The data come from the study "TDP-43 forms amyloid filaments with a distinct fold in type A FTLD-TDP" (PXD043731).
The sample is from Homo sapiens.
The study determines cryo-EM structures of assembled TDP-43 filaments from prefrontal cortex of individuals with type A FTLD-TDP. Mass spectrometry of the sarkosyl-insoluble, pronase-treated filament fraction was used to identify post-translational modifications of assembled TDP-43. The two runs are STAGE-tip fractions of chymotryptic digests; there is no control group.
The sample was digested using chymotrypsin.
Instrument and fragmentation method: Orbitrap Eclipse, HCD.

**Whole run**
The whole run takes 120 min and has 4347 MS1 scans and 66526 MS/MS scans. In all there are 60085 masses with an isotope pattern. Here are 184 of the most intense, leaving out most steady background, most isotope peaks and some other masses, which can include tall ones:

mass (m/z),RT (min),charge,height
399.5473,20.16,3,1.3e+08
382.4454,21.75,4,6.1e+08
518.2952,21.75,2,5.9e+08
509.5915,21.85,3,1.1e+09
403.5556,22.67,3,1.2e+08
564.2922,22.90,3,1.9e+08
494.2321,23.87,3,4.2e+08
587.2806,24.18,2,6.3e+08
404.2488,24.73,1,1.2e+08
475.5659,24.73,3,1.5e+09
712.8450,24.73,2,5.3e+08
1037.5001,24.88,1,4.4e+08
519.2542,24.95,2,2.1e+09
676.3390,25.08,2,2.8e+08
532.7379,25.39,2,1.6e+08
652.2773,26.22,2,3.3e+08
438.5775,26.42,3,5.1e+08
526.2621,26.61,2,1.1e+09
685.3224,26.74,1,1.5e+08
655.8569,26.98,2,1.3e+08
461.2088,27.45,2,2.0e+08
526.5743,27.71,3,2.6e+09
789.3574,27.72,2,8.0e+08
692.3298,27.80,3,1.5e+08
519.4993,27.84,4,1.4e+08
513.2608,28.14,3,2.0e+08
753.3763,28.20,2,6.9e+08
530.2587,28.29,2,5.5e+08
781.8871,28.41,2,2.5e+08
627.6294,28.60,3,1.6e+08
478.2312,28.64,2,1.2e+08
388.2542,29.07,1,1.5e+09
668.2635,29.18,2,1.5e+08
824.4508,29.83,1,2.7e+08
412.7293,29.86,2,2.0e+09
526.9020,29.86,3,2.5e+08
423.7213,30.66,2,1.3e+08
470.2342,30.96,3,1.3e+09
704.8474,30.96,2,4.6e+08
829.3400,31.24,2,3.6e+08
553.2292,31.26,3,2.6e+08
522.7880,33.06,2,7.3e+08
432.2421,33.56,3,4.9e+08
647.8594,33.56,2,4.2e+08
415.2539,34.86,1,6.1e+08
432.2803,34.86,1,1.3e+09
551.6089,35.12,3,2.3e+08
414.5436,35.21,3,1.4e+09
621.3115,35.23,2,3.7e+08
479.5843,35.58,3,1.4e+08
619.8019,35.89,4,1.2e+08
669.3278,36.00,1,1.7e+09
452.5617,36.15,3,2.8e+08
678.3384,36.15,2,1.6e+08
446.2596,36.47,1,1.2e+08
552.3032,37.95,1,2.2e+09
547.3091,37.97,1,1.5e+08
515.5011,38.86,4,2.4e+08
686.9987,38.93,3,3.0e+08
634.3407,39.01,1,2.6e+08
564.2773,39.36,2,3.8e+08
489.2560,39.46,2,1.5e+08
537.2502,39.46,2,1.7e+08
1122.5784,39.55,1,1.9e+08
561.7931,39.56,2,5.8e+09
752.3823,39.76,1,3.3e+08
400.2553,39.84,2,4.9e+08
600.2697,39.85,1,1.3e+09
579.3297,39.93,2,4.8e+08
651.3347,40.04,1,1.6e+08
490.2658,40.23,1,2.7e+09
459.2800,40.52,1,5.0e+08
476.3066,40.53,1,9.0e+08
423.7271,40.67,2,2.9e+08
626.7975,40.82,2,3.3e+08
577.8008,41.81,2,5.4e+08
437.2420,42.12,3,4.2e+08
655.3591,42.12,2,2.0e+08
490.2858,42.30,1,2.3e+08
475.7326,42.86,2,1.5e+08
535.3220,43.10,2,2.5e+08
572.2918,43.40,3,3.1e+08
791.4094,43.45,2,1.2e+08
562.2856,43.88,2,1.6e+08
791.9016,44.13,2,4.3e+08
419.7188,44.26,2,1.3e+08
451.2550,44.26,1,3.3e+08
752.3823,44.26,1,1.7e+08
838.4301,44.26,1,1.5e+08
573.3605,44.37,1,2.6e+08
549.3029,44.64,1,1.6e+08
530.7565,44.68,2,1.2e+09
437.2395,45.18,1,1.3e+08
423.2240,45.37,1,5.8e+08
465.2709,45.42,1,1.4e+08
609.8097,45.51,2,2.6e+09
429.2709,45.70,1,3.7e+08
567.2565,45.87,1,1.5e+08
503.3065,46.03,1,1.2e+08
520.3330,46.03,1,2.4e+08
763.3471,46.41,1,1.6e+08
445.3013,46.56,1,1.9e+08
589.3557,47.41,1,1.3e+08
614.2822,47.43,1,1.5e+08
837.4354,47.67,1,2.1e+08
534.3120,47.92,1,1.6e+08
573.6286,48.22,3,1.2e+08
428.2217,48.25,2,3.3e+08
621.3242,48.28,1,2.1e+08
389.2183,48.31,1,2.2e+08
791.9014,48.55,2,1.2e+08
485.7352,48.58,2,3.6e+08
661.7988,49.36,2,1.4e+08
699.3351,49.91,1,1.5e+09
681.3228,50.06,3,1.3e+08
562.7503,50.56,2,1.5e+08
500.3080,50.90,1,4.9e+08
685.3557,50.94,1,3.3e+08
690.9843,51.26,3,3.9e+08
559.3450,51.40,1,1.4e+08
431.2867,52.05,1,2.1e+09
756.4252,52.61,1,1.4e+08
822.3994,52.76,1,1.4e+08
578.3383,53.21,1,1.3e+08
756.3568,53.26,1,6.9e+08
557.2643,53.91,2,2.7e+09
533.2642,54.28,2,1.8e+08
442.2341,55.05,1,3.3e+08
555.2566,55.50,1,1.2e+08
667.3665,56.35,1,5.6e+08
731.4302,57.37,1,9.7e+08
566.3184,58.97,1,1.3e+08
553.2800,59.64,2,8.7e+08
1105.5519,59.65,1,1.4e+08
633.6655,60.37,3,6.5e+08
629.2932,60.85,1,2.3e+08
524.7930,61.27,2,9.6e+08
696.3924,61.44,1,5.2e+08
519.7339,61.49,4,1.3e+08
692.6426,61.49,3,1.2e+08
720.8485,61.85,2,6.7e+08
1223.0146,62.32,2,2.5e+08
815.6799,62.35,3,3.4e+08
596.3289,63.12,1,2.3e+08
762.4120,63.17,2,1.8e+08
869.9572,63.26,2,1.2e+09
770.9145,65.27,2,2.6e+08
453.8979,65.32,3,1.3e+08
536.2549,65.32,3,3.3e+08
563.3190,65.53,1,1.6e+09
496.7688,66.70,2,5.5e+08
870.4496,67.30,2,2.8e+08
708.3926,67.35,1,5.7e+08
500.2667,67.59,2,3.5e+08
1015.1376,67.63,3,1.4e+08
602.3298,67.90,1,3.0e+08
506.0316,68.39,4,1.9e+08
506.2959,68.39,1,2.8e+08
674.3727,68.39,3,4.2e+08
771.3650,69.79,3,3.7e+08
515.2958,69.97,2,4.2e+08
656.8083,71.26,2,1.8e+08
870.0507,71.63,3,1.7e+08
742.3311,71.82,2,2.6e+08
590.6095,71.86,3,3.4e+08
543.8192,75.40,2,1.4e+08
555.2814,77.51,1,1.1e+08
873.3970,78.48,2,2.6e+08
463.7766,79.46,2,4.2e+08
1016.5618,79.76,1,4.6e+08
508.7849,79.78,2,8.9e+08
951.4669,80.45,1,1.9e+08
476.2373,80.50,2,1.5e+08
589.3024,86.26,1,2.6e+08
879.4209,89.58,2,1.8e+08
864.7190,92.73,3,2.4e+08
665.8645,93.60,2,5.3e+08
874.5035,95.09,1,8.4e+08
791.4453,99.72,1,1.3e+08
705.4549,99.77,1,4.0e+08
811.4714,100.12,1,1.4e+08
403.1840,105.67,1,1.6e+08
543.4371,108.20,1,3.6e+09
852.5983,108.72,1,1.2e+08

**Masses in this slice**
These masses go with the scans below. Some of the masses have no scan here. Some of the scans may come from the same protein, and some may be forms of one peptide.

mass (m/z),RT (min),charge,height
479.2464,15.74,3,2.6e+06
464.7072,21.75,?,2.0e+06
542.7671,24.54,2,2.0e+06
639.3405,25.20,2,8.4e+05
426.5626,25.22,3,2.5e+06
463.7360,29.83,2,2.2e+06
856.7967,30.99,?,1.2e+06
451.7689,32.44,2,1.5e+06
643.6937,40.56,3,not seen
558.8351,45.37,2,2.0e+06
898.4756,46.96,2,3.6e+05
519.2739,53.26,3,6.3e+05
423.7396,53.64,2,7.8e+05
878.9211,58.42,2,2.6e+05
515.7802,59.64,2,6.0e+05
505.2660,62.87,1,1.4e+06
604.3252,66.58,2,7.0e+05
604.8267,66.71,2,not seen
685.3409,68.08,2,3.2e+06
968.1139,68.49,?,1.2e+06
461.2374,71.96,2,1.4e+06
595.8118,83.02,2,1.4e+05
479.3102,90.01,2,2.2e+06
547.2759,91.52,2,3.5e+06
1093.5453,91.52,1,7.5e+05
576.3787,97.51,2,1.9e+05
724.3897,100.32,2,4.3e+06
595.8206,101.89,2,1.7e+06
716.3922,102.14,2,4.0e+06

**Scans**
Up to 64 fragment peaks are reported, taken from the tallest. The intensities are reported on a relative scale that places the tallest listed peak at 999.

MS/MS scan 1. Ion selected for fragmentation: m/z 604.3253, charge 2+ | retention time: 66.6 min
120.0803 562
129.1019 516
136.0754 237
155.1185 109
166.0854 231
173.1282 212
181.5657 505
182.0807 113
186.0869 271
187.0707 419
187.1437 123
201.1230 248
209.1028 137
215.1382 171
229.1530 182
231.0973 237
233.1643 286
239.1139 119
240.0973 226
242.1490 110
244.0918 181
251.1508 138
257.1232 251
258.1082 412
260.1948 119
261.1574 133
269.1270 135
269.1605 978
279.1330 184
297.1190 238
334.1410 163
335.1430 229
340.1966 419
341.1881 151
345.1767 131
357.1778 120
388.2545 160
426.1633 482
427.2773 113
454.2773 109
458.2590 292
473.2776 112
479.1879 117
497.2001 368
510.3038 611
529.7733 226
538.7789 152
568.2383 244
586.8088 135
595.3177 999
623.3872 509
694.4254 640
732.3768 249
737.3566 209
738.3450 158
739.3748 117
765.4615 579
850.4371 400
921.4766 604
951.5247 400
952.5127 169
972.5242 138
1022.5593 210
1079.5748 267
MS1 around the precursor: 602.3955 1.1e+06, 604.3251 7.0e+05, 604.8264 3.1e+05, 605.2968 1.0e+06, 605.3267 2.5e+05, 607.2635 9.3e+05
Fragment assignments:
269.1605  y(2) +HL
340.1966  y(3) +A
510.3038  y(5) +GI
623.3872  y(6) +L
694.4254  y(7) +A
765.4615  y(8) +A
951.5247  y(10) +GE
1022.5593  y(11) +A
1079.5748  y(12) +G
186.0869  b(2) +QG
257.1232  b(3) +A
538.7789  b(12)(2+)
251.1508  y(2)-H2O
239.1139  b(3)-H2O
240.0973  b(3)-NH3
297.1190  b(4)-NH3
426.1633  b(5)-NH3
497.2001  b(6)-NH3
568.2383  b(7)-NH3
737.3566  b(9)-H2O
738.3450  b(9)-NH3
850.4371  b(10)-H2O
921.4766  b(11)-H2O
529.7733  b(12)-H2O(2+)
595.3177  p-H2O(2+)
187.0707  internal-GE
209.1028  internal-AH
242.1490  internal-ALG
258.1082  internal-AGE
Proposed sequence: QGAGEAALGIAHL (99%)
Protein: NADP-dependent malic enzyme (ME1, P48163)

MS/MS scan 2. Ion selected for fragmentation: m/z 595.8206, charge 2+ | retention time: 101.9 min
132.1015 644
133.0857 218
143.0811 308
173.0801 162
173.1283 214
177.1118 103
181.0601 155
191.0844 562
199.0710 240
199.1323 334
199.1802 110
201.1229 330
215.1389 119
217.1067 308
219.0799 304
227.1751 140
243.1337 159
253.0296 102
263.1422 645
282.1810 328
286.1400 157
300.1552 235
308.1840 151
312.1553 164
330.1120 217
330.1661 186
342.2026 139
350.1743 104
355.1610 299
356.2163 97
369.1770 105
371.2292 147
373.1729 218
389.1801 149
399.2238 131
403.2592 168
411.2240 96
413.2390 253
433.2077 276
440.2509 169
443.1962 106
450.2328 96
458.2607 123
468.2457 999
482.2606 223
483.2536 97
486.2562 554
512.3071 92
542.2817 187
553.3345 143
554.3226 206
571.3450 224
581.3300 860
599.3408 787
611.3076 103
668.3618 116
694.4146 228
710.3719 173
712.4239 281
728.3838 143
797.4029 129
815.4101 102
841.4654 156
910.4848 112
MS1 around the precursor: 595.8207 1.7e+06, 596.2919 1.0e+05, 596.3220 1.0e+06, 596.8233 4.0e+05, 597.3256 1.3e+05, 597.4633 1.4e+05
Fragment assignments:
132.1015  y(1) +L
263.1422  y(2) +M
350.1743  y(3) +S
201.1229  b(2) +LS
371.2292  b(4) +VA
486.2562  b(5) +D
599.3408  b(6) +L
712.4239  b(7) +I
841.4654  b(8) +E
282.1810  b(3)-H2O
468.2457  b(5)-H2O
581.3300  b(6)-H2O
694.4146  b(7)-H2O
910.4848  b(9)-H2O
173.1283  a(2)
458.2607  a(5)
571.3450  a(6)
191.0844  internal-SM-CO
199.1802  internal-LI-CO
215.1389  internal-IE-CO
219.0799  internal-SM
227.1751  internal-LI
243.1337  internal-IE
286.1400  internal-VAD
300.1552  internal-ADL
312.1553  internal-IES-H2O
330.1661  internal-IES
342.2026  internal-DLI
356.2163  internal-LIE
373.1729  internal-SVAD
399.2238  internal-VADL
413.2390  internal-ADLI
Proposed sequence: LSVADLIESML (99%)
Protein: L-lactate dehydrogenase B chain (LDHB, P07195)

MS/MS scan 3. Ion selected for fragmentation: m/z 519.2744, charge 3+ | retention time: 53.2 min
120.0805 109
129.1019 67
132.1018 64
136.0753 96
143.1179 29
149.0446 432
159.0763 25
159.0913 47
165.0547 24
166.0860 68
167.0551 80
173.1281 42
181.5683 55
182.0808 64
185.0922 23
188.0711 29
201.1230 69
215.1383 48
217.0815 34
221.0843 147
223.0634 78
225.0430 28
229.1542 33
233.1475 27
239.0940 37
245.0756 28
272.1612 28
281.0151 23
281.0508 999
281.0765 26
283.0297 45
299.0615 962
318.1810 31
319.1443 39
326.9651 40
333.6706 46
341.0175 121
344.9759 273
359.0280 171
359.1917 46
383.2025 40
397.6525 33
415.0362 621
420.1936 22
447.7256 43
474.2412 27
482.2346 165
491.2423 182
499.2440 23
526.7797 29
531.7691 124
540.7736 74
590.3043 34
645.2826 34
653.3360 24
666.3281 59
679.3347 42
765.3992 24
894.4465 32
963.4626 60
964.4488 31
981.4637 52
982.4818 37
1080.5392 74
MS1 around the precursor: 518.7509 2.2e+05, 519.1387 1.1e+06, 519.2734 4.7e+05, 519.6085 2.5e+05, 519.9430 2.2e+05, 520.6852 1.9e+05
Fragment assignments:
132.1018  y(1) +L
233.1475  y(2) +T
666.3281  b(6)
333.6706  b(6)(2+)
765.3992  b(7) +V
383.2025  b(7)(2+)
894.4465  b(8) +E
447.7256  b(8)(2+)
981.4637  b(9) +S
491.2423  b(9)(2+)
1080.5392  b(10) +V
540.7736  b(10)(2+)
590.3043  b(11)(2+) +V
215.1383  y(2)-H2O
272.1612  y(3)-H2O
359.1917  y(4)-H2O
963.4626  b(9)-H2O
964.4488  b(9)-NH3
482.2346  b(9)-H2O(2+)
531.7691  b(10)-H2O(2+)
653.3360  b(13)-H2O(2+)
Proposed sequence: VHRSADVESVVSGTL (99%)
Protein: Delta-1-pyrroline-5-carboxylate dehydrogenase, mitochondrial (ALDH4A1, P30038)

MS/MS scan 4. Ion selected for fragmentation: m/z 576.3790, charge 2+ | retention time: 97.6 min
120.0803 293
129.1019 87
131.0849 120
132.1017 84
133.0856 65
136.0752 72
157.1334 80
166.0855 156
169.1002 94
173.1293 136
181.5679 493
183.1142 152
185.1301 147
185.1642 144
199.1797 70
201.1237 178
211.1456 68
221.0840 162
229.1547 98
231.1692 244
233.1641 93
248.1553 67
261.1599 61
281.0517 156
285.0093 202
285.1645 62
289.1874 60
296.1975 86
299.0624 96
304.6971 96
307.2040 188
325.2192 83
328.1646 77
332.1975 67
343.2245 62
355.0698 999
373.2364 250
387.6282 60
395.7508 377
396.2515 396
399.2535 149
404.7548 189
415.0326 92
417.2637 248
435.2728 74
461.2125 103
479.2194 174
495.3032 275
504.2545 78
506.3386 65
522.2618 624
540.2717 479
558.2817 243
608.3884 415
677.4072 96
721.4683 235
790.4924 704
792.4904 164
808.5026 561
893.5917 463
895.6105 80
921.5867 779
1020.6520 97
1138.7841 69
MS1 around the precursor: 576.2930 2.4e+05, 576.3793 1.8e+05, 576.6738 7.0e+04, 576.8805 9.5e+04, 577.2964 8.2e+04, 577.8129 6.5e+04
Fragment assignments:
132.1017  y(1) +L
231.1692  y(2) +V
285.1645  b(2) +RQ
495.3032  b(4) +PI
608.3884  b(5) +I
304.6971  b(5)(2+)
721.4683  b(6) +I
808.5026  b(7) +S
404.7548  b(7)(2+)
921.5867  b(8) +I
1020.6520  b(9) +V
790.4924  b(7)-H2O
395.7508  b(7)-H2O(2+)
893.5917  a(8)
Proposed sequence: RQPIIISIVL (99%)
Protein: Solute carrier family 2, facilitated glucose transporter member 14 (SLC2A14, Q8TDB8) (or a close relative)

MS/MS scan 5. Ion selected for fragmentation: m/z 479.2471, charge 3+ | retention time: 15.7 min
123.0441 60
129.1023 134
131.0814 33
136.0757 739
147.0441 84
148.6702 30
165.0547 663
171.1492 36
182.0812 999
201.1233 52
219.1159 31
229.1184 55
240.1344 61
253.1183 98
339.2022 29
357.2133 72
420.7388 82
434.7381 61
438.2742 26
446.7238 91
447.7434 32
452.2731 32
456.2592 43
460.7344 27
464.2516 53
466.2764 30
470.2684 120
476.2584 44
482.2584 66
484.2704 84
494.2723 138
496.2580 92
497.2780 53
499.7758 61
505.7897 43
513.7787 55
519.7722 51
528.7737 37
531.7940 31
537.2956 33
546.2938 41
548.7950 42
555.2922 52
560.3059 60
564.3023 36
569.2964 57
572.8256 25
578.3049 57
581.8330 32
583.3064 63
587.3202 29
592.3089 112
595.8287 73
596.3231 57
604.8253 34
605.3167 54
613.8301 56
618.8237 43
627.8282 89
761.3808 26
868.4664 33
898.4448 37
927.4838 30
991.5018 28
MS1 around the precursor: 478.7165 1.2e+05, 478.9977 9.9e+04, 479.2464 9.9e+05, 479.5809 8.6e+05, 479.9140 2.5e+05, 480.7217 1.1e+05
Fragment assignments:
182.0812  y(1) +Y
253.1183  y(2) +A
357.2133  b(3) +KEV
494.2723  b(4) +H
868.4664  b(7) +KM[Oxidation]V
434.7381  b(7)(2+)
484.2704  b(8)(2+) +V
548.7950  b(9)(2+) +E
592.3089  b(10)(2+) +S
627.8282  b(11)(2+) +A
240.1344  b(2)-H2O
339.2022  b(3)-H2O
476.2584  b(4)-H2O
583.3064  b(10)-H2O(2+)
618.8237  b(11)-H2O(2+)
466.2764  a(4)
201.1233  internal-EV-CO
229.1184  internal-EV
136.0757  immonium Y
Proposed sequence: KEVHKM[Oxidation]VVESAY (99%)
Protein: L-lactate dehydrogenase B chain (LDHB, P07195)

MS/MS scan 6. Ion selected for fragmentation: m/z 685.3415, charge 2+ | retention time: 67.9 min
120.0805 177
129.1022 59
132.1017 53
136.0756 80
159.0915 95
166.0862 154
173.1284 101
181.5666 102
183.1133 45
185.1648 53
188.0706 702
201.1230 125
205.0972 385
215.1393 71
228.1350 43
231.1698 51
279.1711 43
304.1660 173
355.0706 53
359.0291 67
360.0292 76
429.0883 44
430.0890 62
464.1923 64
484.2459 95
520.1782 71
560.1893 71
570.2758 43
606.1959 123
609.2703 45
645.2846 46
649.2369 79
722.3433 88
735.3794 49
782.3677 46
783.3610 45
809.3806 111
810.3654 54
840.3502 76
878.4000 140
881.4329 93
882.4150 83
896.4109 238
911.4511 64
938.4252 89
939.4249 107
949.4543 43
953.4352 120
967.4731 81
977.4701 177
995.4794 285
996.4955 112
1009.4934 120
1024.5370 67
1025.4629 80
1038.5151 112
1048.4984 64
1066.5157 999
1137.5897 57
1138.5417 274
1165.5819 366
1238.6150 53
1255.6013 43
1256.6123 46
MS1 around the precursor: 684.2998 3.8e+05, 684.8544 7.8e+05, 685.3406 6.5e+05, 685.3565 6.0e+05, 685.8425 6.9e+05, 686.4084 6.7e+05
Fragment assignments:
205.0972  y(1) +W
304.1660  y(2) +V
722.3433  b(7)
809.3806  b(8) +S
896.4109  b(9) +S
995.4794  b(10) +V
1066.5157  b(11) +A
1165.5819  b(12) +V
939.4249  y(9)-H2O
878.4000  b(9)-H2O
977.4701  b(10)-H2O
1048.4984  b(11)-H2O
1038.5151  a(11)
1137.5897  a(12)
159.0915  immonium W
Proposed sequence: ILGEHGDSSVAVW (99%)
Protein: L-lactate dehydrogenase B chain (LDHB, P07195)

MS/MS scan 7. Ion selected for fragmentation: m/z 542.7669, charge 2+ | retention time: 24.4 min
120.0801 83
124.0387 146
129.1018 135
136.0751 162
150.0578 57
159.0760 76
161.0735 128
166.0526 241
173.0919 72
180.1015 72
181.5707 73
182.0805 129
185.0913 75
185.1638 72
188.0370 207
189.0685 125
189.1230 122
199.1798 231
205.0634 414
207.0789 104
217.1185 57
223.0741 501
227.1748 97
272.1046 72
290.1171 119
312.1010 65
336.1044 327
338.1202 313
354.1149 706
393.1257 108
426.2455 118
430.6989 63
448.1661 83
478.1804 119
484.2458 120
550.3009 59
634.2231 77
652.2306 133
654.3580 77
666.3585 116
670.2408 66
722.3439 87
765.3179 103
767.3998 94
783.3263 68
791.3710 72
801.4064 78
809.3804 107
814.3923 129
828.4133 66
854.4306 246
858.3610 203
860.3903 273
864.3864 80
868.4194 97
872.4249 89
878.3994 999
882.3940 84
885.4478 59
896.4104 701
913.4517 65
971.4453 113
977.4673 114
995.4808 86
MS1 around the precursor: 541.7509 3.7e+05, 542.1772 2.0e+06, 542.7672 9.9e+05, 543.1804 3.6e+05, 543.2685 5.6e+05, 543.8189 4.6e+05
Compared with scan 6, this peptide measures about 285.15 Da lighter. The peaks in common include that scan's b(7), b(8), b(9) and b(10).
Fragment assignments:
189.1230  y(2) +VA
858.3610  y(9)
971.4453  y(10) +L
227.1748  b(2) +IL
550.3009  b(5) +GEH
722.3439  b(7) +GD
809.3804  b(8) +S
896.4104  b(9) +S
995.4808  b(10) +V
783.3263  y(8)-H2O
791.3710  b(8)-H2O
878.3994  b(9)-H2O
977.4673  b(10)-H2O
199.1798  a(2)
868.4194  a(9)
Proposed sequence: ILGEHGDSSVA (99%)
Protein: L-lactate dehydrogenase B chain (LDHB, P07195)

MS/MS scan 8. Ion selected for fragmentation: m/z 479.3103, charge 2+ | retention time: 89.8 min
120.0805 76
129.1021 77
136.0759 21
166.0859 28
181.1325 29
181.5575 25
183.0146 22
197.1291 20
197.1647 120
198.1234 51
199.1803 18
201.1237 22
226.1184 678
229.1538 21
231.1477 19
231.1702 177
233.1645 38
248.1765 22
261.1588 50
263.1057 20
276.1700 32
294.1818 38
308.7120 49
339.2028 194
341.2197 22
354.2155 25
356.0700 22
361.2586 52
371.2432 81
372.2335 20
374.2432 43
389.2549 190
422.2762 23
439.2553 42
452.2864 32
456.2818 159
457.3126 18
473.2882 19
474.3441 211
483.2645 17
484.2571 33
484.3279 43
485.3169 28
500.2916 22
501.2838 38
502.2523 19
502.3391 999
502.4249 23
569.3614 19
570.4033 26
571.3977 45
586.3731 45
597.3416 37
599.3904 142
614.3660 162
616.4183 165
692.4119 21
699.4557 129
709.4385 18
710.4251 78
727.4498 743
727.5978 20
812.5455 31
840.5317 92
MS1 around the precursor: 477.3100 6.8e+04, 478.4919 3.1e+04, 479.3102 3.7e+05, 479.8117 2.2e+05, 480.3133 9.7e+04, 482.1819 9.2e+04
Fragment assignments:
231.1702  y(2) +IV
456.2818  y(4) +PQ
569.3614  y(5) +I
276.1700  b(2) +KF
389.2549  b(3) +I
502.3391  b(4) +I
599.3904  b(5) +P
727.4498  b(6) +Q
840.5317  b(7) +I
341.2197  y(3)-H2O
439.2553  y(4)-NH3
371.2432  b(3)-H2O
484.3279  b(4)-H2O
485.3169  b(4)-NH3
709.4385  b(6)-H2O
710.4251  b(6)-NH3
248.1765  a(2)
361.2586  a(3)
474.3441  a(4)
571.3977  a(5)
699.4557  a(6)
198.1234  internal-PQ-CO
226.1184  internal-PQ
233.1645  internal-FI-CO
261.1588  internal-FI
339.2028  internal-IPQ
374.2432  internal-FII
452.2864  internal-IIPQ
120.0805  immonium F
Proposed sequence: KFIIPQIV (99%)
Protein: L-lactate dehydrogenase B chain (LDHB, P07195)

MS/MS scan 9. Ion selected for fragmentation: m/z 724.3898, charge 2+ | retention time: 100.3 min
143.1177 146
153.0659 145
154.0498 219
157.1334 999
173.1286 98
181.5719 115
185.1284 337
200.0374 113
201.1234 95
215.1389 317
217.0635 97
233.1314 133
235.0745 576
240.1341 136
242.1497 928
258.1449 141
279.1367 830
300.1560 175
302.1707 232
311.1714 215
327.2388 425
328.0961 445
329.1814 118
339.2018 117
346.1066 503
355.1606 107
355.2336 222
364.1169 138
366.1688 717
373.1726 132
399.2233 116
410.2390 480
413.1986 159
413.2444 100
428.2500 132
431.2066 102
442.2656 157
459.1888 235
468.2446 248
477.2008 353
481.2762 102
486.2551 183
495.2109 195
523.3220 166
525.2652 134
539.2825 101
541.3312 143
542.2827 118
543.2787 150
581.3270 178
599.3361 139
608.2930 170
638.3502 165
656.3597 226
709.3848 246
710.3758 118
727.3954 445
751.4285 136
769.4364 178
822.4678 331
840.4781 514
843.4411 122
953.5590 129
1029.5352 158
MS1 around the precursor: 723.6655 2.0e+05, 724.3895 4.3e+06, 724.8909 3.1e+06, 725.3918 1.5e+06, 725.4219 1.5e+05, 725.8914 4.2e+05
Fragment assignments:
279.1367  y(2) +M[Oxidation]L
366.1688  y(3) +S
495.2109  y(4) +E
608.2930  y(5) +I
185.1284  b(2) +AI
242.1497  b(3) +G
355.2336  b(4) +L
442.2656  b(5) +S
541.3312  b(6) +V
727.3954  b(8) +AD
840.4781  b(9) +L
953.5590  b(10) +I
215.1389  y(2)-CH4SO
302.1707  y(3)-CH4SO
477.2008  y(4)-H2O
843.4411  y(8)-CH4SO
523.3220  b(6)-H2O
709.3848  b(8)-H2O
822.4678  b(9)-H2O
157.1334  a(2)
327.2388  a(4)
173.1286  internal-LS-CO
201.1234  internal-LS
217.0635  internal-SM[Oxidation]-H2O
235.0745  internal-SM[Oxidation]
240.1341  internal-GLS-H2O
258.1449  internal-GLS
300.1560  internal-ADL
346.1066  internal-ESM[Oxidation]-H2O
364.1169  internal-ESM[Oxidation]
373.1726  internal-SVAD
399.2233  internal-VADL
Proposed sequence: AIGLSVADLIESM[Oxidation]L (98%)
Protein: L-lactate dehydrogenase B chain (LDHB, P07195)

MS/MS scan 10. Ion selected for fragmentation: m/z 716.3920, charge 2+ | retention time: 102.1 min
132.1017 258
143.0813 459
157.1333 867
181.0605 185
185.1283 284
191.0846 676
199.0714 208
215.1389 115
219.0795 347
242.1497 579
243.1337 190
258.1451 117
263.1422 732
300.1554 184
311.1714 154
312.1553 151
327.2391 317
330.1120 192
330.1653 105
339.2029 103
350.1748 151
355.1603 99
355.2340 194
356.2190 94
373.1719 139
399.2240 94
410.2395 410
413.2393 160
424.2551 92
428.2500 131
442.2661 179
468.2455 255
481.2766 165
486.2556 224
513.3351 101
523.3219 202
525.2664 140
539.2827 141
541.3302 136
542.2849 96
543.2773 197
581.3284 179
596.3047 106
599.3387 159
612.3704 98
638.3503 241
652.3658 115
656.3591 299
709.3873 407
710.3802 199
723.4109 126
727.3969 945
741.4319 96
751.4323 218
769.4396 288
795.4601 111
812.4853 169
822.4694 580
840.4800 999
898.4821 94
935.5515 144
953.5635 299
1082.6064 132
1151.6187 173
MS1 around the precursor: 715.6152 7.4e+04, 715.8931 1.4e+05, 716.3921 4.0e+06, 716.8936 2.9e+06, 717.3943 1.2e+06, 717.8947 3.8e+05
Relative to scan 9, this peptide measures about 16.00 Da lighter. The peaks in common include that scan's b(2), b(3), b(4), b(5), b(6), b(8), b(9) and b(10). Shifted by that mass: that scan's y(2) to 263.1422, y(3) to 350.1748.
Fragment assignments:
132.1017  y(1) +L
263.1422  y(2) +M
350.1748  y(3) +S
185.1283  b(2) +AI
242.1497  b(3) +G
355.2340  b(4) +L
442.2661  b(5) +S
541.3302  b(6) +V
612.3704  b(7) +A
727.3969  b(8) +D
840.4800  b(9) +L
953.5635  b(10) +I
1082.6064  b(11) +E
424.2551  b(5)-H2O
523.3219  b(6)-H2O
709.3873  b(8)-H2O
822.4694  b(9)-H2O
935.5515  b(10)-H2O
1151.6187  b(12)-H2O
157.1333  a(2)
327.2391  a(4)
513.3351  a(6)
812.4853  a(9)
191.0846  internal-SM-CO
215.1389  internal-IE-CO
219.0795  internal-SM
243.1337  internal-IE
258.1451  internal-GLS
300.1554  internal-ADL
312.1553  internal-IES-H2O
330.1653  internal-IES
356.2190  internal-LIE
373.1719  internal-SVAD
399.2240  internal-VADL
413.2393  internal-ADLI
Proposed sequence: AIGLSVADLIESML (99%)
Protein: L-lactate dehydrogenase B chain (LDHB, P07195)

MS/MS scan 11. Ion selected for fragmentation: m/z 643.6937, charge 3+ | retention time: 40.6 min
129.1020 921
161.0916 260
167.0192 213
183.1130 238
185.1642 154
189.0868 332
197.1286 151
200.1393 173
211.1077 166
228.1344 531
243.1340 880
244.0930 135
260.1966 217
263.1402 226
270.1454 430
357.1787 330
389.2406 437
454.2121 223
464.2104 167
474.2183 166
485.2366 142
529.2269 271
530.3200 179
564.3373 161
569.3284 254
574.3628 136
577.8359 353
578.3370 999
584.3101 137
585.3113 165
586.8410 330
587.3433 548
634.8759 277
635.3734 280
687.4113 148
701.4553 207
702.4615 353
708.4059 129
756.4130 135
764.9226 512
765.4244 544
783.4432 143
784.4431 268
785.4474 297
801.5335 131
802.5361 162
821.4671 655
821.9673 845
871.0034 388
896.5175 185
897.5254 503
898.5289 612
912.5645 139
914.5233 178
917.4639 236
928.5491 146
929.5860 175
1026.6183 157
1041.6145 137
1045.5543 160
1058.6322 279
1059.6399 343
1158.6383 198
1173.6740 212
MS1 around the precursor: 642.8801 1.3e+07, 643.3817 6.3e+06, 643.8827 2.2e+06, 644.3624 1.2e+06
Fragment assignments:
260.1966  y(2) +LK
687.4113  y(6)
917.4639  y(8) +DD
1045.5543  y(9) +K
1158.6383  y(10) +L
764.9226  y(13)(2+) +NQK
821.4671  y(14)(2+) +I
871.0034  y(15)(2+) +V
914.5233  y(16)(2+) +S
189.0868  b(2) +TS
129.1020  y(1)-H2O
634.8759  y(11)-H2O(2+)
756.4130  y(13)-NH3(2+)
270.1454  b(3)-H2O
161.0916  a(2)
635.3734  y(11)-H2O(2+) 13C
765.4244  y(13)(2+) 13C
821.9673  y(14)(2+) 13C
Proposed sequence: TSVINQKLKDDEVAQLK (99%)
Protein: L-lactate dehydrogenase B chain (LDHB, P07195)

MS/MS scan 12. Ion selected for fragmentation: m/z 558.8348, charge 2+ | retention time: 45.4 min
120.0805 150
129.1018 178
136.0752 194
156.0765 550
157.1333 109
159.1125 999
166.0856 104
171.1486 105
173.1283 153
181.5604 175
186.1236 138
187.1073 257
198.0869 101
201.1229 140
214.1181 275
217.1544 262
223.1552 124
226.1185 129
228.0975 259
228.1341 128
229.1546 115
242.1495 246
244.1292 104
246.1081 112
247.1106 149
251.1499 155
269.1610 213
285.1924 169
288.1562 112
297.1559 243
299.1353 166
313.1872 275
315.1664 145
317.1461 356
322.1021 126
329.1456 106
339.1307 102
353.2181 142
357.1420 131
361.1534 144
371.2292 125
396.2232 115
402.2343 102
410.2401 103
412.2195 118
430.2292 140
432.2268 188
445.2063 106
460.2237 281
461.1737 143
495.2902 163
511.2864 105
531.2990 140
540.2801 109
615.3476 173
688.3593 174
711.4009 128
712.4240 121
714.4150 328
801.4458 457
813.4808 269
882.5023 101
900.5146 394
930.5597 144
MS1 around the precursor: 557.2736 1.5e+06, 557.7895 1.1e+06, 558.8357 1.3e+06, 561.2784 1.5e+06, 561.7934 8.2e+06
Fragment assignments:
217.1544  y(2) +VV
930.5597  y(9)
187.1073  b(2) +SV
288.1562  b(3) +T
688.3593  b(7)
801.4458  b(8) +I
900.5146  b(9) +V
371.2292  y(7)-NH3(2+)
882.5023  b(9)-H2O
159.1125  a(2)
Proposed sequence: SVTANSKIVVV (99%)
Protein: L-lactate dehydrogenase B chain (LDHB, P07195)

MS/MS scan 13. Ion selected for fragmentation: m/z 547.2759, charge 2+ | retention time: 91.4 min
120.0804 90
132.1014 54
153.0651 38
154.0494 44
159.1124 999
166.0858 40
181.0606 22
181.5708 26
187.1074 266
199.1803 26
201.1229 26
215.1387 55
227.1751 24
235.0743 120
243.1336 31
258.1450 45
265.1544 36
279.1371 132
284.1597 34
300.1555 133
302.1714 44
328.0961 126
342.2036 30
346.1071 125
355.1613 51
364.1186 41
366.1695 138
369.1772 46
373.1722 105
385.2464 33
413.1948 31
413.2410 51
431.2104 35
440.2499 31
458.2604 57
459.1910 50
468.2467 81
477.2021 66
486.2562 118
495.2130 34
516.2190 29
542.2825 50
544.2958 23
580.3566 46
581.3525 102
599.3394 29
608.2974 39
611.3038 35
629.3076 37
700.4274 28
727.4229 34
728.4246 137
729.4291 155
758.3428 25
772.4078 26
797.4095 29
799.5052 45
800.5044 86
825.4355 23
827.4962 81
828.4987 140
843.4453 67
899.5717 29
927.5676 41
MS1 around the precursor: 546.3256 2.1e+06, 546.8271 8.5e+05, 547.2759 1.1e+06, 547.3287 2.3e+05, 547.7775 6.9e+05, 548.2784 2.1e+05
Compared with scan 9, this peptide measures about 354.23 Da lighter. The peaks in common include that scan's y(2), y(3), y(4) and y(5). Shifted by that mass: scan 9's b(6) to 187.1074 (b(2) here), b(8) to 373.1722 (b(4) here), b(9) to 486.2562 (b(5) here), b(10) to 599.3394 (b(6) here).
Fragment assignments:
132.1014  y(1) +L
279.1371  y(2) +M[Oxidation]
366.1695  y(3) +S
495.2130  y(4) +E
608.2974  y(5) +I
187.1074  b(2) +SV
258.1450  b(3) +A
373.1722  b(4) +D
486.2562  b(5) +L
599.3394  b(6) +I
215.1387  y(2)-CH4SO
302.1714  y(3)-CH4SO
431.2104  y(4)-CH4SO
477.2021  y(4)-H2O
544.2958  y(5)-CH4SO
772.4078  y(7)-CH4SO
843.4453  y(8)-CH4SO
355.1613  b(4)-H2O
468.2467  b(5)-H2O
797.4095  b(8)-H2O
159.1124  a(2)
458.2604  a(5)
199.1803  internal-LI-CO
227.1751  internal-LI
235.0743  internal-SM[Oxidation]
243.1336  internal-IE
300.1555  internal-ADL
342.2036  internal-DLI
346.1071  internal-ESM[Oxidation]-H2O
364.1186  internal-ESM[Oxidation]
413.2410  internal-ADLI
Proposed sequence: SVADLIESM[Oxidation]L (99%)
Protein: L-lactate dehydrogenase B chain (LDHB, P07195)

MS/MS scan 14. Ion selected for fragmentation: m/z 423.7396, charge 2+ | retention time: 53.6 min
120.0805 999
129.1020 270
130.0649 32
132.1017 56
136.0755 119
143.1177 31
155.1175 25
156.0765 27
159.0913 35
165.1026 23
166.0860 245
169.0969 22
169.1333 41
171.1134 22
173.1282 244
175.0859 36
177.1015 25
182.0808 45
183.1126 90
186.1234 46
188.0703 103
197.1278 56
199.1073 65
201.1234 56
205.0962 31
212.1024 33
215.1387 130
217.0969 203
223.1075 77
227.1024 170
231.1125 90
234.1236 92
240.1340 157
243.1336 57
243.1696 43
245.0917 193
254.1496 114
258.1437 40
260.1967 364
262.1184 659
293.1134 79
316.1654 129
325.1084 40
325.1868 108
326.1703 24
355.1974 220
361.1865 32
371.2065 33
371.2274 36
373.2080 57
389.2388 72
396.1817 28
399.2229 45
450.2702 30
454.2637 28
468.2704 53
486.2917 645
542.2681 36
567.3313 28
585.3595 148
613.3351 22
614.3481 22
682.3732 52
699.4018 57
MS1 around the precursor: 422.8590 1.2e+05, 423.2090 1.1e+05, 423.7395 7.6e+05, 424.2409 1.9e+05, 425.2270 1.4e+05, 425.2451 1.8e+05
Fragment assignments:
132.1017  y(1) +L
260.1967  y(2) +K
389.2388  y(3) +E
486.2917  y(4) +P
585.3595  y(5) +V
699.4018  y(6) +N
262.1184  b(2) +FN
361.1865  b(3) +V
243.1696  y(2)-NH3
371.2274  y(3)-H2O
682.3732  y(6)-NH3
245.0917  b(2)-NH3
234.1236  a(2)
169.1333  internal-VP-CO
197.1278  internal-VP
199.1073  internal-PE-CO
227.1024  internal-PE
240.1340  internal-EK-H2O
258.1437  internal-EK
326.1703  internal-VPE
355.1974  internal-PEK
454.2637  internal-VPEK
120.0805  immonium F
Proposed sequence: FNVPEKL (99%)
Protein: Microtubule-associated protein 1A (MAP1A, P78559)

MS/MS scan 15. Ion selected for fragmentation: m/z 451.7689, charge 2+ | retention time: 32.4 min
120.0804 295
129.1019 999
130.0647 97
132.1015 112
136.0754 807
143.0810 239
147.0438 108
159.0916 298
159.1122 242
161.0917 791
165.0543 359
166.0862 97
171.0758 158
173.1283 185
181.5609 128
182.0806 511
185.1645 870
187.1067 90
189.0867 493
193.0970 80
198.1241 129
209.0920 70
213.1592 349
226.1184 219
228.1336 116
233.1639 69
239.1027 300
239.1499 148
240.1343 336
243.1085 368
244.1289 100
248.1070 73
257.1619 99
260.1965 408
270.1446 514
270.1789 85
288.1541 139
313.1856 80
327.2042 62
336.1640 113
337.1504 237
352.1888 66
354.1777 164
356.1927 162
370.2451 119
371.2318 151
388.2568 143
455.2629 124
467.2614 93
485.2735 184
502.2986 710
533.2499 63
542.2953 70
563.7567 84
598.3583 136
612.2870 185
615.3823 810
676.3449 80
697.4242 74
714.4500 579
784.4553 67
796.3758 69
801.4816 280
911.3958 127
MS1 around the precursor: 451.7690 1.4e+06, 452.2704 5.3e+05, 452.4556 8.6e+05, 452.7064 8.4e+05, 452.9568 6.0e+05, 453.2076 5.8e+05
Fragment assignments:
132.1015  y(1) +L
260.1965  y(2) +K
388.2568  y(3) +Q
502.2986  y(4) +N
615.3823  y(5) +I
714.4500  y(6) +V
801.4816  y(7) +S
189.0867  b(2) +TS
288.1541  b(3) +V
370.2451  y(3)-H2O
371.2318  y(3)-NH3
485.2735  y(4)-NH3
598.3583  y(5)-NH3
697.4242  y(6)-NH3
784.4553  y(7)-NH3
171.0758  b(2)-H2O
270.1446  b(3)-H2O
161.0917  a(2)
327.2042  internal-VIN
356.1927  internal-INQ
455.2629  internal-VINQ
Proposed sequence: TSVINQKL (99%)
Protein: L-lactate dehydrogenase B chain (LDHB, P07195)

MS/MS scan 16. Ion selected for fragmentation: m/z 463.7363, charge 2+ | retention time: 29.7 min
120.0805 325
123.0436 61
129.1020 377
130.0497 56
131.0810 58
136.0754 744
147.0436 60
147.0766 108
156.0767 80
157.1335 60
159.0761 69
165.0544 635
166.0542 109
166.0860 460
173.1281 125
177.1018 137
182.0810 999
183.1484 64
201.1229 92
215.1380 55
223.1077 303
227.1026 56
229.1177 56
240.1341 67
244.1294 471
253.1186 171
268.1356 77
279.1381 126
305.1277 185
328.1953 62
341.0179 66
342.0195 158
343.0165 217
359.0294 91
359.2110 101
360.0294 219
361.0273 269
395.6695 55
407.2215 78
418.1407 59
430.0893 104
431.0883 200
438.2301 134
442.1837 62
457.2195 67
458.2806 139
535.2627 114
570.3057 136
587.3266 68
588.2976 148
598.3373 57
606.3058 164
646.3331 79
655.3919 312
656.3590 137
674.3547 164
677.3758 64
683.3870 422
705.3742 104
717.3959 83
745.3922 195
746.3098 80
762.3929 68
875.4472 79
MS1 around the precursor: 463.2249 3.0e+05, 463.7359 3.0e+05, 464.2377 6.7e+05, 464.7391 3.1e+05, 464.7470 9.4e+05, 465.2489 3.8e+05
Against scan 5, the neutral mass is about 509.26 Da lighter. Recurring here: that scan's y(1) and y(2). Shifted by that mass: that scan's b(7) to 359.2110 (b(3) here).
Fragment assignments:
182.0810  y(1) +Y
253.1186  y(2) +A
359.2110  b(3) +KMV
458.2806  b(4) +V
587.3266  b(5) +E
674.3547  b(6) +S
745.3922  b(7) +A
717.3959  a(7)
136.0754  immonium Y
Proposed sequence: KMVVESAY (99%)
Protein: L-lactate dehydrogenase B chain (LDHB, P07195)

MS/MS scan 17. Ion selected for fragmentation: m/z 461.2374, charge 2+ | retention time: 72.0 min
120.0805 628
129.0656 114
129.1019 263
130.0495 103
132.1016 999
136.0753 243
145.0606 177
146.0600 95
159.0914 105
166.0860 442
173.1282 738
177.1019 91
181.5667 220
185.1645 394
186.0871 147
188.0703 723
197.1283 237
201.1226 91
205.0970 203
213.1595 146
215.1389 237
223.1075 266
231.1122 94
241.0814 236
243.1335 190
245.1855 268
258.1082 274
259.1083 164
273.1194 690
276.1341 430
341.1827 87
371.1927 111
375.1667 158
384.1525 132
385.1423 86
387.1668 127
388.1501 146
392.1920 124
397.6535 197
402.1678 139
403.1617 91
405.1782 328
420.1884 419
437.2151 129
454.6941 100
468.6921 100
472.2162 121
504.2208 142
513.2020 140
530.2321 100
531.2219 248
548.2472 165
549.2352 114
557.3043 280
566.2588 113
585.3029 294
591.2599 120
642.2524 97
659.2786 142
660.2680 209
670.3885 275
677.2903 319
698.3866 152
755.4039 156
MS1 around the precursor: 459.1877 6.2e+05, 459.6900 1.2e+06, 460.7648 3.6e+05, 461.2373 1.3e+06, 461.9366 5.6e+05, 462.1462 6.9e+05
Fragment assignments:
132.1016  y(1) +I
245.1855  y(2) +I
276.1341  b(2) +QF
420.1884  b(4) +GS
548.2472  b(5) +Q
677.2903  b(6) +E
259.1083  b(2)-NH3
403.1617  b(4)-NH3
530.2321  b(5)-H2O
531.2219  b(5)-NH3
659.2786  b(6)-H2O
660.2680  b(6)-NH3
392.1920  a(4)
273.1194  internal-GSQ
371.1927  internal-QEI
120.0805  immonium F
Proposed sequence: QFGSQEII (90%)

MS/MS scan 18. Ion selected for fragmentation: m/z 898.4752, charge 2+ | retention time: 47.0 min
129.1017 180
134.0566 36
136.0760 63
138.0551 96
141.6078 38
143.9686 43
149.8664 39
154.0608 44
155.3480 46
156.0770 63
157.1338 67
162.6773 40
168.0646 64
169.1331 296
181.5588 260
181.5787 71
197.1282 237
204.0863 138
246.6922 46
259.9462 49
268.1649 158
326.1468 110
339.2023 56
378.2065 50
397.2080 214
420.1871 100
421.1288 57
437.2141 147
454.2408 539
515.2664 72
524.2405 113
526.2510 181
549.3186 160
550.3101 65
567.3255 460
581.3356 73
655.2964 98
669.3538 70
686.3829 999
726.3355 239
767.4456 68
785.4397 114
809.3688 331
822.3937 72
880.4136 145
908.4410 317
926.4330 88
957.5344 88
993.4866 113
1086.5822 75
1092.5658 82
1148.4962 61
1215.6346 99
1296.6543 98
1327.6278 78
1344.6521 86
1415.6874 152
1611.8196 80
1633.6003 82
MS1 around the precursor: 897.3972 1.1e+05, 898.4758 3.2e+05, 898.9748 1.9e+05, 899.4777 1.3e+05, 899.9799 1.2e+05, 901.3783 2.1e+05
Fragment assignments:
686.3829  y(6)
785.4397  y(7) +V
957.5344  y(9) +AT
1086.5822  y(10) +E
1215.6346  y(11) +E
1344.6521  y(12) +E
1415.6874  y(13) +A
1611.8196  y(15) +PV
581.3356  b(6)
669.3538  y(6)-NH3
767.4456  y(7)-H2O
1327.6278  y(12)-NH3
993.4866  b(10)-H2O
1092.5658  b(11)-H2O
157.1338  a(2)
268.1649  internal-APV
326.1468  internal-PNN
339.2023  internal-APVA
397.2080  internal-PVAE
454.2408  internal-PNNK
526.2510  internal-PVAEE
567.3255  internal-PNNKI
655.2964  internal-PVAEEE
Proposed sequence: IAPVAEEEATVPNNKIT (99%)
Protein: L-lactate dehydrogenase B chain (LDHB, P07195)

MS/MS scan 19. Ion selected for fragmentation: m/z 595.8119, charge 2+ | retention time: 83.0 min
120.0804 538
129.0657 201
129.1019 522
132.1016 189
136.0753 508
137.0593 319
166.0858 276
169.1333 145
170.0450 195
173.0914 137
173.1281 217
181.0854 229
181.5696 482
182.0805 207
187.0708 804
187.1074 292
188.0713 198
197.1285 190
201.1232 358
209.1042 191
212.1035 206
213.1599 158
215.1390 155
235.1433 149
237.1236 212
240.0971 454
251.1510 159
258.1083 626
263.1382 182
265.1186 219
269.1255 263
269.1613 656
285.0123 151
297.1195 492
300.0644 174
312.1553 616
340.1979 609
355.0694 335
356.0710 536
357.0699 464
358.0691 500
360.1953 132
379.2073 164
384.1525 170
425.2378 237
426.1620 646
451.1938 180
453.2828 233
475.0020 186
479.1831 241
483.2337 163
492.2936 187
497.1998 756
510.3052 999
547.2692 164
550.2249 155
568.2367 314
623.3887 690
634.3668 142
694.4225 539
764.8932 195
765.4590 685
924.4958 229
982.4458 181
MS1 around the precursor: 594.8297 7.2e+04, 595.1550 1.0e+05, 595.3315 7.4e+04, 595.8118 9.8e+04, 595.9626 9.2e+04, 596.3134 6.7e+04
Against scan 1, this peptide measures about 17.03 Da lighter. Recurring here: that scan's y(2), y(3), y(5), y(6), y(7) and y(8). Shifted by that mass: that scan's b(3) to 240.0971.
Fragment assignments:
132.1016  y(1) +L
269.1613  y(2) +H
340.1979  y(3) +A
453.2828  y(4) +I
510.3052  y(5) +G
623.3887  y(6) +L
694.4225  y(7) +A
765.4590  y(8) +A
240.0971  b(3) +[Gln->pyro-Glu]-QGA
297.1195  b(4) +G
426.1620  b(5) +E
497.1998  b(6) +A
568.2367  b(7) +A
251.1510  y(2)-H2O
550.2249  b(7)-H2O
212.1035  a(3)
269.1255  a(4)
258.1083  internal-AGE
379.2073  internal-GIAH
Proposed sequence: [Gln->pyro-Glu]-QGAGEAALGIAHL (99%)
Protein: NADP-dependent malic enzyme (ME1, P48163)

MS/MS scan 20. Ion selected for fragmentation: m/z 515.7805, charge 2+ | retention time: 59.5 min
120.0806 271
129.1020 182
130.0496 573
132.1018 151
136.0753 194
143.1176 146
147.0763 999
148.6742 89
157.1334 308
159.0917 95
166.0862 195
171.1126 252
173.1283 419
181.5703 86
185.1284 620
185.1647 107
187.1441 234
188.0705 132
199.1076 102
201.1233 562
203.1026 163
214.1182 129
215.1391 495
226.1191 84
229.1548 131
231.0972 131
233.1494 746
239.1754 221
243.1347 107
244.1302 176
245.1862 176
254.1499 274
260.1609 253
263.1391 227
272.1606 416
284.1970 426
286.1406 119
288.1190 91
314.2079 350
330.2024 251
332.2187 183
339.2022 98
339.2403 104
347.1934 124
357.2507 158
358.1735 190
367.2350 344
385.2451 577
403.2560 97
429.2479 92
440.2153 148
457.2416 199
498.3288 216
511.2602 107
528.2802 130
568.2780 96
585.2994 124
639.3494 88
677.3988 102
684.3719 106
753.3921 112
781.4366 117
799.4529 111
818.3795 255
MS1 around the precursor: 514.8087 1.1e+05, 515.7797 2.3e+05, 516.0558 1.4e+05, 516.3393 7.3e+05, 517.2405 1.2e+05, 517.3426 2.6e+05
Fragment assignments:
147.0763  y(1) +Q
260.1609  y(2) +L
347.1934  y(3) +S
244.1302  b(3) +SGV
358.1735  b(4) +N
457.2416  b(5) +V
528.2802  b(6) +A
585.2994  b(7) +G
684.3719  b(8) +V
130.0496  y(1)-NH3
243.1347  y(2)-NH3
226.1191  b(3)-H2O
440.2153  b(5)-NH3
568.2780  b(7)-NH3
753.3921  b(9)-H2O
429.2479  a(5)
Proposed sequence: SGVNVAGVSLQ (99%)
Protein: L-lactate dehydrogenase B chain (LDHB, P07195)

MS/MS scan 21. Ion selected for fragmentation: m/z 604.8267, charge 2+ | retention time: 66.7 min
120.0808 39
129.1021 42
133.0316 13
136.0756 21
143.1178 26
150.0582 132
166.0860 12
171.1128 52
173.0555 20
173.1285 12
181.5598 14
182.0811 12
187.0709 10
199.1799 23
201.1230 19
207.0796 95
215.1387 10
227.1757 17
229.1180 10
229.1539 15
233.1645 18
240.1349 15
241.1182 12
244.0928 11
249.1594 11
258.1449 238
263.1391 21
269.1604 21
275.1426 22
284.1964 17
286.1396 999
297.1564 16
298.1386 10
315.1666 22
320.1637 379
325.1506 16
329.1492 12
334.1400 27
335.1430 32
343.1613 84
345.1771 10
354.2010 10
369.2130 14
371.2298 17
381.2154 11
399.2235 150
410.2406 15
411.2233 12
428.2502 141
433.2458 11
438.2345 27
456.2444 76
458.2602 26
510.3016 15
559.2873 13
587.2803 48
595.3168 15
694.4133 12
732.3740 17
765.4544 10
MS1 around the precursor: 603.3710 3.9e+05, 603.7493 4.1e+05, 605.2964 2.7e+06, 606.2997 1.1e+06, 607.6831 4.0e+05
Fragment assignments:
269.1604  y(2) +HL
510.3016  y(5) +GIA
694.4133  y(7) +AL
765.4544  y(8) +A
595.3168  p-H2O(2+)
Proposed sequence: QGAGEAALGIAHL with an M+1 precursor (45%)
Protein: NADP-dependent malic enzyme (ME1, P48163), if the peptide is right

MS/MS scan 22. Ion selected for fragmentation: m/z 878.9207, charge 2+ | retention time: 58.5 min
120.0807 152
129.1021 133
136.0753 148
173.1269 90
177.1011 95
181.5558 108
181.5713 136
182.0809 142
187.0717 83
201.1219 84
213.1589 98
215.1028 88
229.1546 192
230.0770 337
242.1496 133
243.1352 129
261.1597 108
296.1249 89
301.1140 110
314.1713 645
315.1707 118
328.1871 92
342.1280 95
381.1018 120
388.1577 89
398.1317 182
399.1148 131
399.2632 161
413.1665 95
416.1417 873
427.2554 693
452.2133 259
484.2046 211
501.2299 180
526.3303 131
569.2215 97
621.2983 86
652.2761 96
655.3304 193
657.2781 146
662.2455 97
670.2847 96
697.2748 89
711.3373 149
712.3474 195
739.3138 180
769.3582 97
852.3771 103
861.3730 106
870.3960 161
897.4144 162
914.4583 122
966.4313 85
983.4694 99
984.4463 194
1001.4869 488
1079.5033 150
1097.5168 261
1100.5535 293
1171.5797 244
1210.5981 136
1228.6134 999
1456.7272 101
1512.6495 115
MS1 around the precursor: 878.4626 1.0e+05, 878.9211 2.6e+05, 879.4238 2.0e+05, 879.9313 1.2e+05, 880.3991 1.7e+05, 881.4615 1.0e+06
Fragment assignments:
655.3304  y(6)
914.4583  y(9) +TTG
1001.4869  y(10) +S
1100.5535  y(11) +V
1171.5797  y(12) +A
1228.6134  y(13) +G
1456.7272  y(15) +DI
187.0717  b(2) +AD
301.1140  b(3) +N
416.1417  b(4) +D
657.2781  b(7) +IGA
1512.6495  b(16)
983.4694  y(10)-H2O
1210.5981  y(13)-H2O
398.1317  b(4)-H2O
399.1148  b(4)-NH3
569.2215  b(6)-NH3
739.3138  b(8)-NH3
870.3960  p-NH3(2+)
173.1269  internal-SI-CO
201.1219  internal-SI
230.0770  internal-DN
242.1496  internal-IGA
Proposed sequence: ADNDIGAVSTTGHGESIL (99%)
Protein: Isoaspartyl peptidase/L-asparaginase (ASRGL1, Q7L266)

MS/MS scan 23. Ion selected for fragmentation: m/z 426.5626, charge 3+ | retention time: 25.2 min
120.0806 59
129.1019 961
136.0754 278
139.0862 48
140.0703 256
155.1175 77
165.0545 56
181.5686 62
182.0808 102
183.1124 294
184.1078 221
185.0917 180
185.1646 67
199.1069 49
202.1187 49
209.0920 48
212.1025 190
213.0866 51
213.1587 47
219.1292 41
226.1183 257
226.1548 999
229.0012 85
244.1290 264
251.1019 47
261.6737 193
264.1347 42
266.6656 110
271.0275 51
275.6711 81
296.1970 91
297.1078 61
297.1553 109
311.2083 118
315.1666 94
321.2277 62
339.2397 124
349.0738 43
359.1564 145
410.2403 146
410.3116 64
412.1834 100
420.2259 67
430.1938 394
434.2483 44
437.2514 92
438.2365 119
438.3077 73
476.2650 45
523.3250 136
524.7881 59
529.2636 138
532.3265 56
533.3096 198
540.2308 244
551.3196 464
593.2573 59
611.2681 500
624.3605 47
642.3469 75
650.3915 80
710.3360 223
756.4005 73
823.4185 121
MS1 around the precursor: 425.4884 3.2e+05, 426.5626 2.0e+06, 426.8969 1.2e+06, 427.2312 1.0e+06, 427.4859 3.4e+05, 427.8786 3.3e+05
Fragment assignments:
182.0808  y(1) +Y
297.1078  y(2) +D
540.2308  y(4) +DK
611.2681  y(5) +A
710.3360  y(6) +V
823.4185  y(7) +I
476.2650  y(8)(2+) +K
524.7881  y(9)(2+) +P
593.2573  y(5)-H2O
212.1025  b(2)-H2O
213.0866  b(2)-NH3
437.2514  b(4)-H2O
438.2365  b(4)-NH3
219.1292  b(4)-H2O(2+)
551.3196  b(5)-NH3
275.6711  b(5)-H2O(2+)
650.3915  b(6)-NH3
202.1187  a(2)
315.1666  internal-ADK
339.2397  internal-PKI
359.1564  internal-DKD
430.1938  internal-ADKD
438.3077  internal-PKIV
136.0754  immonium Y
Proposed sequence: QTPKIVADKDY (99%)
Protein: L-lactate dehydrogenase B chain (LDHB, P07195)

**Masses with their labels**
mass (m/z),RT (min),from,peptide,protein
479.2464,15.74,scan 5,KEVHKM[Oxidation]VVESAY,LDHB
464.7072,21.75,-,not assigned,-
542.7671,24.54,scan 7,ILGEHGDSSVA,LDHB
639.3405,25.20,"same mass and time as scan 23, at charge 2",QTPKIVADKDY,LDHB
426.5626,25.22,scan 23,QTPKIVADKDY,LDHB
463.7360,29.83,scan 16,KMVVESAY,LDHB
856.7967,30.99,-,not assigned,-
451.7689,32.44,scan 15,TSVINQKL,LDHB
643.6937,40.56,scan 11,TSVINQKLKDDEVAQLK,LDHB
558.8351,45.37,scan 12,SVTANSKIVVV,LDHB
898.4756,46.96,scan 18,IAPVAEEEATVPNNKIT,LDHB
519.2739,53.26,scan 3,VHRSADVESVVSGTL,ALDH4A1
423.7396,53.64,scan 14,FNVPEKL,MAP1A
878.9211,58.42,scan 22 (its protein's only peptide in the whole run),ADNDIGAVSTTGHGESIL,ASRGL1 (rests on one peptide)
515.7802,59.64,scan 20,SGVNVAGVSLQ,LDHB
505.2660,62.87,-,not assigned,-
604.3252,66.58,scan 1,QGAGEAALGIAHL,ME1
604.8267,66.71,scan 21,QGAGEAALGIAHL with an M+1 precursor (only a guess),"ME1, if the peptide is right"
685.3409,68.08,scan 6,ILGEHGDSSVAVW,LDHB
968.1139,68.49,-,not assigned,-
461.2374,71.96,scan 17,QFGSQEII,-
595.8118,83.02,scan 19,[Gln->pyro-Glu]-QGAGEAALGIAHL,ME1
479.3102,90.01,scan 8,KFIIPQIV,LDHB
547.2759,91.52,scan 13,SVADLIESM[Oxidation]L,LDHB
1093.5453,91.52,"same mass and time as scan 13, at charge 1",SVADLIESM[Oxidation]L,LDHB
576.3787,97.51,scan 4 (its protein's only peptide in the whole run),RQPIIISIVL,SLC2A14 (or a close relative) (rests on one peptide)
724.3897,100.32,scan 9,AIGLSVADLIESM[Oxidation]L,LDHB
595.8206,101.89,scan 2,LSVADLIESML,LDHB
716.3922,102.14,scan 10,AIGLSVADLIESML,LDHB

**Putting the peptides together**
- Scans 2, 5, 6, 7, 8, 9, 10, 11, 12, 13, 15, 16, 18, 20 and 23: 14 peptides of L-lactate dehydrogenase B chain (LDHB, P07195). These scans cover residues 9-25, 74-95, 119-126, 190-213, 229-240, 252-265 and 302-318 of its 334 residues.